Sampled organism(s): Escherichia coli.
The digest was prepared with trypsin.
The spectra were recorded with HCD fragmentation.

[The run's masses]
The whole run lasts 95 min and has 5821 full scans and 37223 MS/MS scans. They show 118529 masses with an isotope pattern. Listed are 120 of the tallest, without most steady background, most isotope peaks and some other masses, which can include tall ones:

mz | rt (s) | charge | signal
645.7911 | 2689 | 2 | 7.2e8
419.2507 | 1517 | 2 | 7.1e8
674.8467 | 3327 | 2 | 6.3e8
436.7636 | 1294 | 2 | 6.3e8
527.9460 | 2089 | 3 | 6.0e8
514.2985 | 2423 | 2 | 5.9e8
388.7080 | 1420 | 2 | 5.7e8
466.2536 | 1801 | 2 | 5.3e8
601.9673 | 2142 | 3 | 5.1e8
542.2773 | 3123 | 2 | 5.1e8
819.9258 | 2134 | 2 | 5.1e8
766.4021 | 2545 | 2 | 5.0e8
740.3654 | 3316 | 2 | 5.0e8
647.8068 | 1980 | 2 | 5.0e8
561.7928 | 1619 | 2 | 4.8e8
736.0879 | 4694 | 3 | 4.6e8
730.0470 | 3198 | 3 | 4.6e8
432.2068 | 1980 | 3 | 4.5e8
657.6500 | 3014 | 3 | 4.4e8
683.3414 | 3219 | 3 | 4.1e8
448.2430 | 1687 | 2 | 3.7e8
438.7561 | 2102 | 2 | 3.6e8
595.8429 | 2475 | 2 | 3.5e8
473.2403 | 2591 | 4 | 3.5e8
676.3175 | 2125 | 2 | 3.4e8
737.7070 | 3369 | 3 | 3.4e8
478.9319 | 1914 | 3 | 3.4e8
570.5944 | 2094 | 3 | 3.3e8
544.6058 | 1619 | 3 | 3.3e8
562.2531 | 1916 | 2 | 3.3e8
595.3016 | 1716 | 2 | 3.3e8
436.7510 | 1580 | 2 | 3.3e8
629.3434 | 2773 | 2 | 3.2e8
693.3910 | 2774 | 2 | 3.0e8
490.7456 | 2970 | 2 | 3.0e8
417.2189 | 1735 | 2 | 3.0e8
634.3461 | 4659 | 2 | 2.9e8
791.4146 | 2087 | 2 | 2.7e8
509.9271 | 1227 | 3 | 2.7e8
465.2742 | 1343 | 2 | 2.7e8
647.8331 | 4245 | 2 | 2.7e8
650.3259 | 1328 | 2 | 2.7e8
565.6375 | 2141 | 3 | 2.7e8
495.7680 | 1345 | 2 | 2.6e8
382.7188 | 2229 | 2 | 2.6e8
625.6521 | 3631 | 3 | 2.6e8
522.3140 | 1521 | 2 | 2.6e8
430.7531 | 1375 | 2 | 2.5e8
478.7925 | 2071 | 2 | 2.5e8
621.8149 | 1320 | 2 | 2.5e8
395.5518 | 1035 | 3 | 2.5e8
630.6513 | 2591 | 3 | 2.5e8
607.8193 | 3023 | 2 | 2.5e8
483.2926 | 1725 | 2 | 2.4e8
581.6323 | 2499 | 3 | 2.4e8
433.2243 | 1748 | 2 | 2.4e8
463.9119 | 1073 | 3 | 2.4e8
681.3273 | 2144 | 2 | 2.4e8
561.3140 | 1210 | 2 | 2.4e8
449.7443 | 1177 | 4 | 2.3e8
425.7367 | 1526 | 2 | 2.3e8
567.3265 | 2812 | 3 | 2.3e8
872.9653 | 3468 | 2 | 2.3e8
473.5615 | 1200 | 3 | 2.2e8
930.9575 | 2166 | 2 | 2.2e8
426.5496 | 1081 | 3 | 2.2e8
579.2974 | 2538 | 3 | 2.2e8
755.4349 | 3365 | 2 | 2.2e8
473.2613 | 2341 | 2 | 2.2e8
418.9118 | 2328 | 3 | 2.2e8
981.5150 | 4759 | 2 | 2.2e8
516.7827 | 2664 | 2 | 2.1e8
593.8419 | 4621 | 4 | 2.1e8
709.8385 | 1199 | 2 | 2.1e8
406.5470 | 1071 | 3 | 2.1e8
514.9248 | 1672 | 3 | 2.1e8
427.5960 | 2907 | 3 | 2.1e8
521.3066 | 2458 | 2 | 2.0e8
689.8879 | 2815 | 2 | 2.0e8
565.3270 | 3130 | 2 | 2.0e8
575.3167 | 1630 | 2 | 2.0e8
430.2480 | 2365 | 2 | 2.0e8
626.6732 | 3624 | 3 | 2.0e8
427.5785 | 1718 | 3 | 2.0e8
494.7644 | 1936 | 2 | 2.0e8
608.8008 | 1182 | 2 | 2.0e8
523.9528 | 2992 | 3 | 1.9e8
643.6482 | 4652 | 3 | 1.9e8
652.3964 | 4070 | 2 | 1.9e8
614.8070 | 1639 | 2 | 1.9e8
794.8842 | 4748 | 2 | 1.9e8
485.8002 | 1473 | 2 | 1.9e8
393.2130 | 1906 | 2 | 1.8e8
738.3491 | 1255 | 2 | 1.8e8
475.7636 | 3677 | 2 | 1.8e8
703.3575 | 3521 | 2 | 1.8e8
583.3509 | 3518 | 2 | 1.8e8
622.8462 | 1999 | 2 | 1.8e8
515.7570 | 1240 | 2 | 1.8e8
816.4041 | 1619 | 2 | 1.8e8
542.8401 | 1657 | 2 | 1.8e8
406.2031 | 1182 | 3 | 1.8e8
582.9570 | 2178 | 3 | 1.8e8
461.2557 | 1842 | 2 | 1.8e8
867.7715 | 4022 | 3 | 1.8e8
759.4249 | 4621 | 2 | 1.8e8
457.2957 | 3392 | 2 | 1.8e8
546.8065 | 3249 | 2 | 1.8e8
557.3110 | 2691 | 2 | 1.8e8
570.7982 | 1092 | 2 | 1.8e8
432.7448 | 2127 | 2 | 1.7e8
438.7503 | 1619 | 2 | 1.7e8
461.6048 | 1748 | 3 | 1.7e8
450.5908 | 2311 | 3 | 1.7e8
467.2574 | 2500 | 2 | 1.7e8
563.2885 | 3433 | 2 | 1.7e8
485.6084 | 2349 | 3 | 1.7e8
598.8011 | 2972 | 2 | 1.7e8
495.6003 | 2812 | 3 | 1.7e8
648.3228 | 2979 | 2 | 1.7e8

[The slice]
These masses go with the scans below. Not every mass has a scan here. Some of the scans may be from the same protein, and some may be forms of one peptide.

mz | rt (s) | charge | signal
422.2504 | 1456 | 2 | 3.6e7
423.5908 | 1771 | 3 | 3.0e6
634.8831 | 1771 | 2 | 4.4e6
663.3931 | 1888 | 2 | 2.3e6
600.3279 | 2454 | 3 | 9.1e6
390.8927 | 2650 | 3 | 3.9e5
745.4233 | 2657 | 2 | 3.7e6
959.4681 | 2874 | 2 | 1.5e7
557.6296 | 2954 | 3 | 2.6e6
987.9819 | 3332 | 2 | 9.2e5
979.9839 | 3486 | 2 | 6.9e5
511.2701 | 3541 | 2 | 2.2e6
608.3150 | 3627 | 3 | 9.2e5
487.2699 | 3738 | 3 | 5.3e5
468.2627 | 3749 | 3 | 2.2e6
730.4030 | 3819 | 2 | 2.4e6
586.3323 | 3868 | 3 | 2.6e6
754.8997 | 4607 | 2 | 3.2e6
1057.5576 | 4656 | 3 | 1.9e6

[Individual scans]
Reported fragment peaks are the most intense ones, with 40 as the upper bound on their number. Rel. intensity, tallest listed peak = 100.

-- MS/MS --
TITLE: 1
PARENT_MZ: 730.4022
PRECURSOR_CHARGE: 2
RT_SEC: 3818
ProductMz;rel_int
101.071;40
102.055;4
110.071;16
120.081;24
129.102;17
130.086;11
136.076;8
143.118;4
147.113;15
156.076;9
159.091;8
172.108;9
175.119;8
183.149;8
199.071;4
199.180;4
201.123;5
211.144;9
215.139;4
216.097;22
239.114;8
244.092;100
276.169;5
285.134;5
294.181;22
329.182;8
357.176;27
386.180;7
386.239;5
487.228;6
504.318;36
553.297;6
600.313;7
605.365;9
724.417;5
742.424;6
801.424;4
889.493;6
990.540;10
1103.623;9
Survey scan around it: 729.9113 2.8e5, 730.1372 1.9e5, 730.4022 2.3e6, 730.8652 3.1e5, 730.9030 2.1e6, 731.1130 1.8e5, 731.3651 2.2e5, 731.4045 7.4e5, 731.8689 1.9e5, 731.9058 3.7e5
Peak labels:
- a(1), 101.07
- imm H, 110.07
- imm F, 120.08
- y(1)-H2O, 129.10
- y(1)-NH3, 130.09
- y(1), 147.11
- int PL-CO, 183.15
- int PL, 211.14
- int LT, 215.14
- a(2), 216.10
- int HT, 239.11
- b(2), 244.09
- y(2)-H2O, 276.17
- int FH, 285.13
- y(2), 294.18
- a(3), 329.18
- b(3), 357.18
- int TFH, 386.18
- int TFHT, 487.23
- y(4), 504.32
- b(5)-H2O, 553.30
- y(5), 605.37
- y(6)-H2O, 724.42
- y(6), 742.42
- y(7), 889.49
- y(8), 990.54
- y(9), 1103.62
Potential peptides:
1. (cam)-ADILTFHTPLFK: likely, 70%

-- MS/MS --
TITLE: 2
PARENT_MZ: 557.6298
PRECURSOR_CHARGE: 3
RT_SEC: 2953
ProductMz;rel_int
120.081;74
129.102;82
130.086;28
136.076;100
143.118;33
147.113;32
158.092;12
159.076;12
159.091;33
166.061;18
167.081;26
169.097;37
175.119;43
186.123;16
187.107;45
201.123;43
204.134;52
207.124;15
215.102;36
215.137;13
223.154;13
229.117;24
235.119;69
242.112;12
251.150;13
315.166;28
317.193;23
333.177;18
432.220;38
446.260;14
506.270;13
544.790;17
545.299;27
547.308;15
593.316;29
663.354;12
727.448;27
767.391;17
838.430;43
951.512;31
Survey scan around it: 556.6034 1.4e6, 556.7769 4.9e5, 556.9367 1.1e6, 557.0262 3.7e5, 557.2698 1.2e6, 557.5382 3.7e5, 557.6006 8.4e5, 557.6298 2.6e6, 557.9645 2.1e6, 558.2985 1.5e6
Peak labels:
- y(1)-H2O, 129.10
- y(1)-NH3, 130.09
- imm Y, 136.08
- y(1), 147.11
- int GT, 159.08
- y(2)-H2O, 186.12
- a(2), 187.11
- int DI-CO, 201.12
- y(2), 204.13
- int PH-CO, 207.12
- b(2), 215.10
- int TL, 215.14
- int HI-CO, 223.15
- int DI, 229.12
- int PH, 235.12
- int HI, 251.15
- y(3)-H2O, 315.17
- y(3), 333.18
- y(4), 446.26
- y(10)^2, 544.79
- y(5), 547.31
- y(11)^2, 593.32
- y(7), 767.39
- y(8), 838.43
- y(9), 951.51
Potential peptides:
1. VDIGTPHIAGYTLEGK: confident, 99%

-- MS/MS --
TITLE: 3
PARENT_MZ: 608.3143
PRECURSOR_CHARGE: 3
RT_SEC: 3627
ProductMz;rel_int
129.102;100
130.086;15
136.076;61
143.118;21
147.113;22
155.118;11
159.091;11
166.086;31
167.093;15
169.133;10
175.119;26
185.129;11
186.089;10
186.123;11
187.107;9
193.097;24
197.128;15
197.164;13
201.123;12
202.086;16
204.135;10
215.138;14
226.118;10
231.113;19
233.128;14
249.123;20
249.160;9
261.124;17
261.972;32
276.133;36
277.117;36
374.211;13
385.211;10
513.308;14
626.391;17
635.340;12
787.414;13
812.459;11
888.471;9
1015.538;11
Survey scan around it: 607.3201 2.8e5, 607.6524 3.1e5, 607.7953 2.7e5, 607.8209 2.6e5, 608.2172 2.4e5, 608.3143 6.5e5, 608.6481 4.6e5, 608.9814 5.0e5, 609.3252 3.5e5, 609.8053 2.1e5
Peak labels:
- y(1), 166.09
- y(2)-NH3, 277.12
- b(5), 513.31
- b(6), 626.39
- b(12)^2, 635.34
- b(8), 812.46
Potential peptides:
1. KIEAALADKEAELM(ox)QF: probable, 90%

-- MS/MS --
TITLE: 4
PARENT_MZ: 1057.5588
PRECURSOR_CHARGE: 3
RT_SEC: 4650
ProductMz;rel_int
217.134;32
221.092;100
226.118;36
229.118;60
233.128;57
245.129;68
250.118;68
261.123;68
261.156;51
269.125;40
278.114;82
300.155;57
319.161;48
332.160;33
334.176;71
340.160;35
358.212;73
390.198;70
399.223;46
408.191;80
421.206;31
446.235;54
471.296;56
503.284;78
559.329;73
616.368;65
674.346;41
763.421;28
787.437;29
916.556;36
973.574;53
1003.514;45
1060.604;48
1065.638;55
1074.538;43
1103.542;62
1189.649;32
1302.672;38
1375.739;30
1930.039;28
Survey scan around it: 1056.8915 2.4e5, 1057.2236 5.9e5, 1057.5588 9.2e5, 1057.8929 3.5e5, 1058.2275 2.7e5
Peak labels:
- y(2), 261.16
- int PGN, 269.13
- int DLA, 300.16
- int IDLG, 399.22
- y(4), 446.24
- b(4), 471.30
- y(5), 559.33
- y(6), 674.35
- y(7), 787.44
- y(9), 1003.51
- b(10), 1065.64
- y(10), 1074.54
- y(12), 1302.67
Potential peptides:
1. KTLQPLLAAEPGNAWYLDLATDIDLGQNK isolated at M+2: probable, 85%

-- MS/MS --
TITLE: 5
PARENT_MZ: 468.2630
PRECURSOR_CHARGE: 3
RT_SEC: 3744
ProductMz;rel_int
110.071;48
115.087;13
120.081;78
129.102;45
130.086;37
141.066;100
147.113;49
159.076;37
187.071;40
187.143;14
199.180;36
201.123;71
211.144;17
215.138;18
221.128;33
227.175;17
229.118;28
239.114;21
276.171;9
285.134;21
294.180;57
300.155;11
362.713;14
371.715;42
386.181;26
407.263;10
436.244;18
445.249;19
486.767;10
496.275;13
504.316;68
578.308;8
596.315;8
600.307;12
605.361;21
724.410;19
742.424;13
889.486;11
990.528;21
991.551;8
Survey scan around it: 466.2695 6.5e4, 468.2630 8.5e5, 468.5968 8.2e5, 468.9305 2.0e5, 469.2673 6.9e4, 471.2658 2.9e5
Peak labels:
- imm H, 110.07
- imm F, 120.08
- y(1)-H2O, 129.10
- y(1)-NH3, 130.09
- y(1), 147.11
- a(2), 159.08
- b(2), 187.07
- int LT-CO, 187.14
- int IL-CO, 199.18
- int DI-CO, 201.12
- int PL, 211.14
- int LT, 215.14
- int IL, 227.18
- int DI, 229.12
- int HT, 239.11
- y(2)-H2O, 276.17
- int FH, 285.13
- y(2), 294.18
- b(3), 300.16
- y(6)-H2O^2, 362.71
- y(6)^2, 371.72
- int TFH, 386.18
- y(3), 407.26
- y(7)-H2O^2, 436.24
- y(7)^2, 445.25
- y(8)-H2O^2, 486.77
- b(5)-H2O, 496.28
- y(4), 504.32
- y(5), 605.36
- y(6)-H2O, 724.41
- y(6), 742.42
- y(7), 889.49
- y(8), 990.53
Potential peptides:
1. ADILTFHTPLFK: confident, 99%

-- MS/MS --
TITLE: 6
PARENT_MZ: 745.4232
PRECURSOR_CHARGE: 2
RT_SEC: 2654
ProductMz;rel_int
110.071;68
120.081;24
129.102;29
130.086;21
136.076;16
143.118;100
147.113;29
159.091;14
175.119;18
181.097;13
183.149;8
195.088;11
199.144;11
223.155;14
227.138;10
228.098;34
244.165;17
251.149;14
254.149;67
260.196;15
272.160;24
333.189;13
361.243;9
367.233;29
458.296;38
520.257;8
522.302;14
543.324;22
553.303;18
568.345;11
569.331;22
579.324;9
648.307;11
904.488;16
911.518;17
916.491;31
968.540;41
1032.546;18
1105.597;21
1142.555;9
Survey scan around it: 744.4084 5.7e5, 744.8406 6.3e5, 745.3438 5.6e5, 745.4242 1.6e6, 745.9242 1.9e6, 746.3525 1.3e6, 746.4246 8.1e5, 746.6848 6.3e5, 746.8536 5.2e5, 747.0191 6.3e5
Peak labels:
- imm H, 110.07
- y(1)-H2O, 129.10
- y(1)-NH3, 130.09
- a(1), 143.12
- y(1), 147.11
- int HG, 195.09
- int LH-CO, 223.16
- a(2), 244.17
- int LH, 251.15
- b(2)-H2O, 254.15
- y(2), 260.20
- b(2), 272.16
- y(3), 361.24
- b(3)-H2O, 367.23
- y(4), 458.30
- b(4), 522.30
- y(10)^2, 553.30
- y(5)-H2O, 568.35
- y(5)-NH3, 569.33
- b(5), 579.32
- b(8), 904.49
- y(8), 911.52
- y(9), 968.54
- b(9), 1032.55
- y(10), 1105.60
Potential peptides:
1. (cam)-ITLHGPLDQPTLK: likely, 70%

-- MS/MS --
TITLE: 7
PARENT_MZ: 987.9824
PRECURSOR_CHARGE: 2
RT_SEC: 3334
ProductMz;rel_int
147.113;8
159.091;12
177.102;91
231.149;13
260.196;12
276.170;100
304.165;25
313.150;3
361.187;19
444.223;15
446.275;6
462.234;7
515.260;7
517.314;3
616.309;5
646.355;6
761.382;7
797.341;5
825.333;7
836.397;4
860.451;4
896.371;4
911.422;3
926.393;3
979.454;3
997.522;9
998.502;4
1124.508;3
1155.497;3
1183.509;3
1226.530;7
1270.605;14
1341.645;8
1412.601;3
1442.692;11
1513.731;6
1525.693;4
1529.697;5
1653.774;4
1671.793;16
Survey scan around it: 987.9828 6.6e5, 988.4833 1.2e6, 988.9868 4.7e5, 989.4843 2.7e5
Peak labels:
- y(1), 147.11
- imm W, 159.09
- a(1), 177.10
- y(2), 260.20
- a(2), 276.17
- b(2), 304.17
- b(3), 361.19
- b(4)-H2O, 444.22
- y(3), 446.28
- b(4), 462.23
- b(5)-H2O, 515.26
- y(4), 517.31
- b(6)-H2O, 616.31
- y(5), 646.36
- y(6), 761.38
- y(16)^2, 836.40
- y(7), 860.45
- y(11), 1270.61
- y(12), 1341.65
- y(13), 1442.69
- y(14), 1513.73
- b(15), 1529.70
- y(16)-H2O, 1653.77
- y(16), 1671.79
Potential peptides:
1. (cam)-FVGTATAGTDHVDEAWLK: likely, 65%

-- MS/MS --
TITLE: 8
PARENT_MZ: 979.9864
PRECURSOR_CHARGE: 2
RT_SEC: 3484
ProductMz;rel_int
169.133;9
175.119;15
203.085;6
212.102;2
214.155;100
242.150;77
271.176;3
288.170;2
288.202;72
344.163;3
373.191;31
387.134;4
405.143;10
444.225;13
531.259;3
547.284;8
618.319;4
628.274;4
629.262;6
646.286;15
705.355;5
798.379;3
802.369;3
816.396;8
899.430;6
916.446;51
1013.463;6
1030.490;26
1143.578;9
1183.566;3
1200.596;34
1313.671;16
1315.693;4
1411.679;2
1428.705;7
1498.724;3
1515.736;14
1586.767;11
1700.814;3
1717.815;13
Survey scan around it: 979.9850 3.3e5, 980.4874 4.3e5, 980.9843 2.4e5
Peak labels:
- y(1), 175.12
- int MA, 203.09
- int NP, 212.10
- a(2), 214.16
- b(2), 242.15
- y(2)-NH3, 271.18
- y(2), 288.20
- b(3), 373.19
- int MASD, 405.14
- b(4), 444.23
- b(5), 531.26
- y(5), 547.28
- y(6), 618.32
- b(6)-H2O, 628.27
- b(6), 646.29
- y(7), 705.36
- b(8)-H2O, 798.38
- y(8)-NH3, 802.37
- b(8), 816.40
- y(9), 916.45
- y(10)-NH3, 1013.46
- y(10), 1030.49
- y(11), 1143.58
- y(12)-NH3, 1183.57
- y(12), 1200.60
- y(13), 1313.67
- y(14)-NH3, 1411.68
- y(14), 1428.71
- y(15)-NH3, 1498.72
- y(15), 1515.74
- y(16), 1586.77
- y(17), 1717.82
Potential peptides:
1. (cam)-AIMASDLGLNPNSAGSDIR: likely, 70%

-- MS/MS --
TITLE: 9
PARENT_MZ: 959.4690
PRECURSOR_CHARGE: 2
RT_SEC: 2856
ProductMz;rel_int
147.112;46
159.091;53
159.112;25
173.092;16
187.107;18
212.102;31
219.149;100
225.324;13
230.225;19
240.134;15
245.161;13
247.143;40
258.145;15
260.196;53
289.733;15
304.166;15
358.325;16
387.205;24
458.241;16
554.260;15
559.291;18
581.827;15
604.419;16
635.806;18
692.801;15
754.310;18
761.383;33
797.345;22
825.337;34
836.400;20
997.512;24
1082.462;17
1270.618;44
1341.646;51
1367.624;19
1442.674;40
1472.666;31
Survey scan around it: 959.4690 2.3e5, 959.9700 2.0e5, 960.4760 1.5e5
Peak labels:
- y(1), 147.11
- imm W, 159.09
- int TA, 173.09
- a(2), 219.15
- int VGT-H2O, 240.13
- b(2), 247.14
- int VGT, 258.15
- y(2), 260.20
- b(3), 304.17
- b(4)-H2O, 387.21
- b(5)-H2O, 458.24
- b(6)-H2O, 559.29
- y(11)^2, 635.81
- y(6), 761.38
- y(16)^2, 836.40
- y(8), 997.51
- y(11), 1270.62
- y(12), 1341.65
- y(13), 1442.67
- b(15), 1472.67
Potential peptides:
1. FVGTATAGTDHVDEAWLK: confident, 99%

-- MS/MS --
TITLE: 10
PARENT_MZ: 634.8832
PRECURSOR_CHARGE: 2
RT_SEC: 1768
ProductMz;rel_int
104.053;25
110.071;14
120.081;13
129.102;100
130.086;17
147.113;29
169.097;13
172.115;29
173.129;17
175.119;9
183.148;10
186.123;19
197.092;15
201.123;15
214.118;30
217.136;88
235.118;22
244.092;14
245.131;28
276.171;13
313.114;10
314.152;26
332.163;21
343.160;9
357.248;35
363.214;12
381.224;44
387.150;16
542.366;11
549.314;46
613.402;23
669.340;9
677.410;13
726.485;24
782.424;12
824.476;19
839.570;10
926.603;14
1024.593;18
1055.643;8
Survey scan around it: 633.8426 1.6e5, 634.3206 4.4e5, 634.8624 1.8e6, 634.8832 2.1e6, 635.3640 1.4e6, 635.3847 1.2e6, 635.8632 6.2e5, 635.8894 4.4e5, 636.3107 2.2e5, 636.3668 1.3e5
Peak labels:
- y(1)-H2O, 129.10
- y(1)-NH3, 130.09
- y(1), 147.11
- a(2), 186.12
- b(2)-NH3, 197.09
- b(2), 214.12
- b(3), 343.16
- y(3), 357.25
- y(5), 542.37
- y(6), 613.40
- y(7), 726.49
- y(8), 839.57
- y(9), 926.60
- y(10), 1055.64
Potential peptides:
1. VNESLLAGKPIK: confident, 99%

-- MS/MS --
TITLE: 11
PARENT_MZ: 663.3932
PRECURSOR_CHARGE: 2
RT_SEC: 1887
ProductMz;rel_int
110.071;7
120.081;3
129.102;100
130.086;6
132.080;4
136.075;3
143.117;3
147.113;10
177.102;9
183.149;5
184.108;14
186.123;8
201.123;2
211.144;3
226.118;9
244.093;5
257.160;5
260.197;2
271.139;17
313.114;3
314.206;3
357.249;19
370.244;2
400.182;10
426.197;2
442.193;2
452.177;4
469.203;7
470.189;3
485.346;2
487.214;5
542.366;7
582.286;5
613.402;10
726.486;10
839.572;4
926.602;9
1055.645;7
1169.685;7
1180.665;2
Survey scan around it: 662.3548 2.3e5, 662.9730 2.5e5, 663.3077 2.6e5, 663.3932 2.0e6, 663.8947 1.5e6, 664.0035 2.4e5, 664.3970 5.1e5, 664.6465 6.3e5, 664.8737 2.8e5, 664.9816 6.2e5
Compared with scan 10, this peptide measures about 57.02 Da heavier. Shared peaks include scan 10's y(1), y(3), y(5), y(6), y(7), y(8), y(9) and y(10). Shifted by that mass: that scan's b(2) to 271.14, b(3) to 400.18.
Peak labels:
- a(1), 129.10
- y(1)-NH3, 130.09
- y(1), 147.11
- int PI-CO, 183.15
- int GK, 186.12
- int SL, 201.12
- int PI, 211.14
- int NE, 244.09
- int AGK, 257.16
- y(2), 260.20
- b(2), 271.14
- int SLL, 314.21
- y(3), 357.25
- int LAGK, 370.24
- b(3), 400.18
- b(4)-H2O, 469.20
- b(4)-NH3, 470.19
- y(4), 485.35
- b(4), 487.21
- y(5), 542.37
- b(5)-H2O, 582.29
- y(6), 613.40
- y(7), 726.49
- y(8), 839.57
- y(9), 926.60
- y(10), 1055.65
- y(11), 1169.69
Potential peptides:
1. (cam)-VNESLLAGKPIK: probable, 90%

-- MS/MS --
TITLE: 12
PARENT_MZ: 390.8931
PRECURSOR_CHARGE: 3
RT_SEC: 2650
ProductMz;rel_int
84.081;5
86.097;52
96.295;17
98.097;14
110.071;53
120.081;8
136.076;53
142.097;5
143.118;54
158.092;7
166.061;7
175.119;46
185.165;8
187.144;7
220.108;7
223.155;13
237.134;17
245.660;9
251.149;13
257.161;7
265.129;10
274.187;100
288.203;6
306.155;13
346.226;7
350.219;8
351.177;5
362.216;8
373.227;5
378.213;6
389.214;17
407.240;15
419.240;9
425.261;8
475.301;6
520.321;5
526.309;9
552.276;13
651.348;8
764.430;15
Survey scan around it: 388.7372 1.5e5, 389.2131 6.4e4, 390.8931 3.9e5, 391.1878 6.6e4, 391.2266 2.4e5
Peak labels:
- imm L/I, 86.10
- imm H, 110.07
- imm Y, 136.08
- a(1), 143.12
- y(1)-NH3, 158.09
- y(1), 175.12
- int HL-CO, 223.16
- int VH, 237.13
- int HL, 251.15
- y(2)-NH3, 257.16
- y(2), 274.19
- int VHL, 350.22
- y(3), 389.21
- b(3), 407.24
- b(4), 520.32
- y(4), 552.28
- y(5), 651.35
- y(6), 764.43
Potential peptides:
1. (cam)-LVHLVYDVR: possible, 55%
2. LVH(cam)LVYDVR: unlikely, 15%
These differ only in where the modification sits.

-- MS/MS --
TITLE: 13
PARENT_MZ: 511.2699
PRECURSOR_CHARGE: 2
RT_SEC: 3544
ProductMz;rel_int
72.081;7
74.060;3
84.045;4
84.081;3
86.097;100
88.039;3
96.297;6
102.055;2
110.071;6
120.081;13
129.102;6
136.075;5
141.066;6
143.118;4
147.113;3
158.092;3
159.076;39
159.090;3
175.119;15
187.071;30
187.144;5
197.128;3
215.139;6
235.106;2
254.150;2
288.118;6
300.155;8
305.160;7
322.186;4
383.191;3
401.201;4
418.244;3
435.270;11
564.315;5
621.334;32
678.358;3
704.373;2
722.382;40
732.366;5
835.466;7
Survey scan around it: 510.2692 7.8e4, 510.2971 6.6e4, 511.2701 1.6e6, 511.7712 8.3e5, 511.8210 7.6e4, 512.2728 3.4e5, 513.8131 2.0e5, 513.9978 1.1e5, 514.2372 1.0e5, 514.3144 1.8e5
Peak labels:
- imm T, 74.06
- imm E-H2O, 84.05
- imm L/I, 86.10
- a(1), 88.04
- imm E, 102.06
- imm F, 120.08
- y(1)-NH3, 158.09
- a(2), 159.08
- y(1), 175.12
- b(2), 187.07
- int LT-CO, 187.14
- int LT-H2O, 197.13
- int LT, 215.14
- int TGE, 288.12
- b(3), 300.16
- y(2)-NH3, 305.16
- y(2), 322.19
- b(4)-H2O, 383.19
- b(4), 401.20
- y(3), 435.27
- y(4), 564.32
- y(5), 621.33
- y(6)-H2O, 704.37
- y(6), 722.38
- y(7), 835.47
Potential peptides:
1. DALTGELFR: confident, 99%

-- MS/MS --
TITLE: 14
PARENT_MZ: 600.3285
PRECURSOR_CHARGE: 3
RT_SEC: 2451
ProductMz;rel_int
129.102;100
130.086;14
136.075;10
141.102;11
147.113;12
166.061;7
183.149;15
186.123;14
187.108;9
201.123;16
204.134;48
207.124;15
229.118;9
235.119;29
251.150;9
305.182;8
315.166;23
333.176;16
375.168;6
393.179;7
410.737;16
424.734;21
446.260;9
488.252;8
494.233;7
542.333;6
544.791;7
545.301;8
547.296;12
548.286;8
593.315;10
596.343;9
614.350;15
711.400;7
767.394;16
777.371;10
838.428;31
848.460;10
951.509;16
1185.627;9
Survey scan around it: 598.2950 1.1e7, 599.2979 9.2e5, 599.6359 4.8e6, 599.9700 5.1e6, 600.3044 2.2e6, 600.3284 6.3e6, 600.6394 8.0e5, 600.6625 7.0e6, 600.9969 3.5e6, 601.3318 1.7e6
Compared with scan 2, the neutral mass is about 128.10 Da heavier. The peaks in common include that scan's y(2), y(3), y(4), y(7), y(8), y(9), y(10)^2 and y(11)^2.
Peak labels:
- y(1)-H2O, 129.10
- y(1)-NH3, 130.09
- imm Y, 136.08
- y(1), 147.11
- y(2)-H2O, 186.12
- y(2)-NH3, 187.11
- int DI-CO, 201.12
- y(2), 204.13
- int PH-CO, 207.12
- int DI, 229.12
- int PH, 235.12
- int HI, 251.15
- y(3)-H2O, 315.17
- y(3), 333.18
- int AGYT, 393.18
- b(8)^2, 424.73
- y(4), 446.26
- y(10)^2, 544.79
- b(11)^2, 545.30
- y(11)^2, 593.32
- b(6)-H2O, 596.34
- b(6), 614.35
- b(7), 711.40
- y(7), 767.39
- y(8), 838.43
- b(8), 848.46
- y(9), 951.51
- y(11), 1185.63
Potential peptides:
1. KVDIGTPHIAGYTLEGK: confident, 99%

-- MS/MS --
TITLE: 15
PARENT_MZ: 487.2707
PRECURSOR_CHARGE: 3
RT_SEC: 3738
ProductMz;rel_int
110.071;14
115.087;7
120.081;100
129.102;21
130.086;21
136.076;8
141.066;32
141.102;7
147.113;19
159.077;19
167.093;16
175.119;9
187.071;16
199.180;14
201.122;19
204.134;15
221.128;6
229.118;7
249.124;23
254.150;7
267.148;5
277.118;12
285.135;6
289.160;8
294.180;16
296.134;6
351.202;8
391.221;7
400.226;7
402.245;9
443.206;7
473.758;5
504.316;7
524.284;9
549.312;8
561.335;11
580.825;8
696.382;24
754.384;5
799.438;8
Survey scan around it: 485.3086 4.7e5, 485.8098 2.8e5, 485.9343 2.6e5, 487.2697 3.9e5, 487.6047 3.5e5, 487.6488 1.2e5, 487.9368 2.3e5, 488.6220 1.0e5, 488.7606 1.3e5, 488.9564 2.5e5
Relative to scan 5, this peptide measures about 57.02 Da heavier. Recurring here: that scan's b(2), y(1), y(2) and y(4). Shifted by that mass, divided by the ion's charge: that scan's y(6) to 799.44, y(6)^2 to 400.23, y(7)^2 to 473.76.
Peak labels:
- imm H, 110.07
- imm F, 120.08
- y(1)-H2O, 129.10
- y(1)-NH3, 130.09
- y(1), 147.11
- a(2), 159.08
- b(2), 187.07
- int DI-CO, 201.12
- y(3)^2, 204.13
- int TF-CO, 221.13
- int DI, 229.12
- int TF, 249.12
- y(2), 294.18
- int H(cam)T, 296.13
- y(6)-H2O^2, 391.22
- y(6)^2, 400.23
- int TFH(cam), 443.21
- y(7)^2, 473.76
- y(4), 504.32
- y(8)^2, 524.28
- y(9)^2, 580.83
- y(6), 799.44
Potential peptides:
1. ADILTFH(cam)TPLFK: likely, 70%

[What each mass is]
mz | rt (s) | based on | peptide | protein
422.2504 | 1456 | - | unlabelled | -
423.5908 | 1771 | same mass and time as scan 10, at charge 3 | VNESLLAGKPIK | pdxB
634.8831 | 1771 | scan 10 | VNESLLAGKPIK | pdxB
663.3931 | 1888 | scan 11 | (cam)-VNESLLAGKPIK | pdxB
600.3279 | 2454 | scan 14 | KVDIGTPHIAGYTLEGK | pdxB
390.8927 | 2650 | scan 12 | (cam)-LVHLVYDVR (uncertain) | pdxB, if the peptide is right
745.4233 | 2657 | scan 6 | (cam)-ITLHGPLDQPTLK (uncertain) | pdxB, if the peptide is right
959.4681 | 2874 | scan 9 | FVGTATAGTDHVDEAWLK | pdxB
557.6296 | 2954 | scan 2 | VDIGTPHIAGYTLEGK | pdxB
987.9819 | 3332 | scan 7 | (cam)-FVGTATAGTDHVDEAWLK (uncertain) | pdxB, if the peptide is right
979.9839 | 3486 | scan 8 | (cam)-AIMASDLGLNPNSAGSDIR (uncertain) | frr, if the peptide is right
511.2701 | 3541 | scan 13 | DALTGELFR | tsaC
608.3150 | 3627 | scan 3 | KIEAALADKEAELM(ox)QF | frr
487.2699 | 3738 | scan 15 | ADILTFH(cam)TPLFK (uncertain) | pdxB, if the peptide is right
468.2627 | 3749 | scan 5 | ADILTFHTPLFK | pdxB
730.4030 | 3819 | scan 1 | (cam)-ADILTFHTPLFK (uncertain) | pdxB, if the peptide is right
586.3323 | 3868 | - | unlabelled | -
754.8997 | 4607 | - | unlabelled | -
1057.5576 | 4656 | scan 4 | KTLQPLLAAEPGNAWYLDLATDIDLGQNK isolated at M+2 | bepA

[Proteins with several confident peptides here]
- Scans 2, 5, 9, 10, 11 and 14: 5 peptides of Erythronate-4-phosphate dehydrogenase (pdxB, Q8XCR0). These scans cover residues 49-78, 168-179 and 247-263 of its 378 residues. Scans 1, 6, 7, 12 and 15 may belong here too.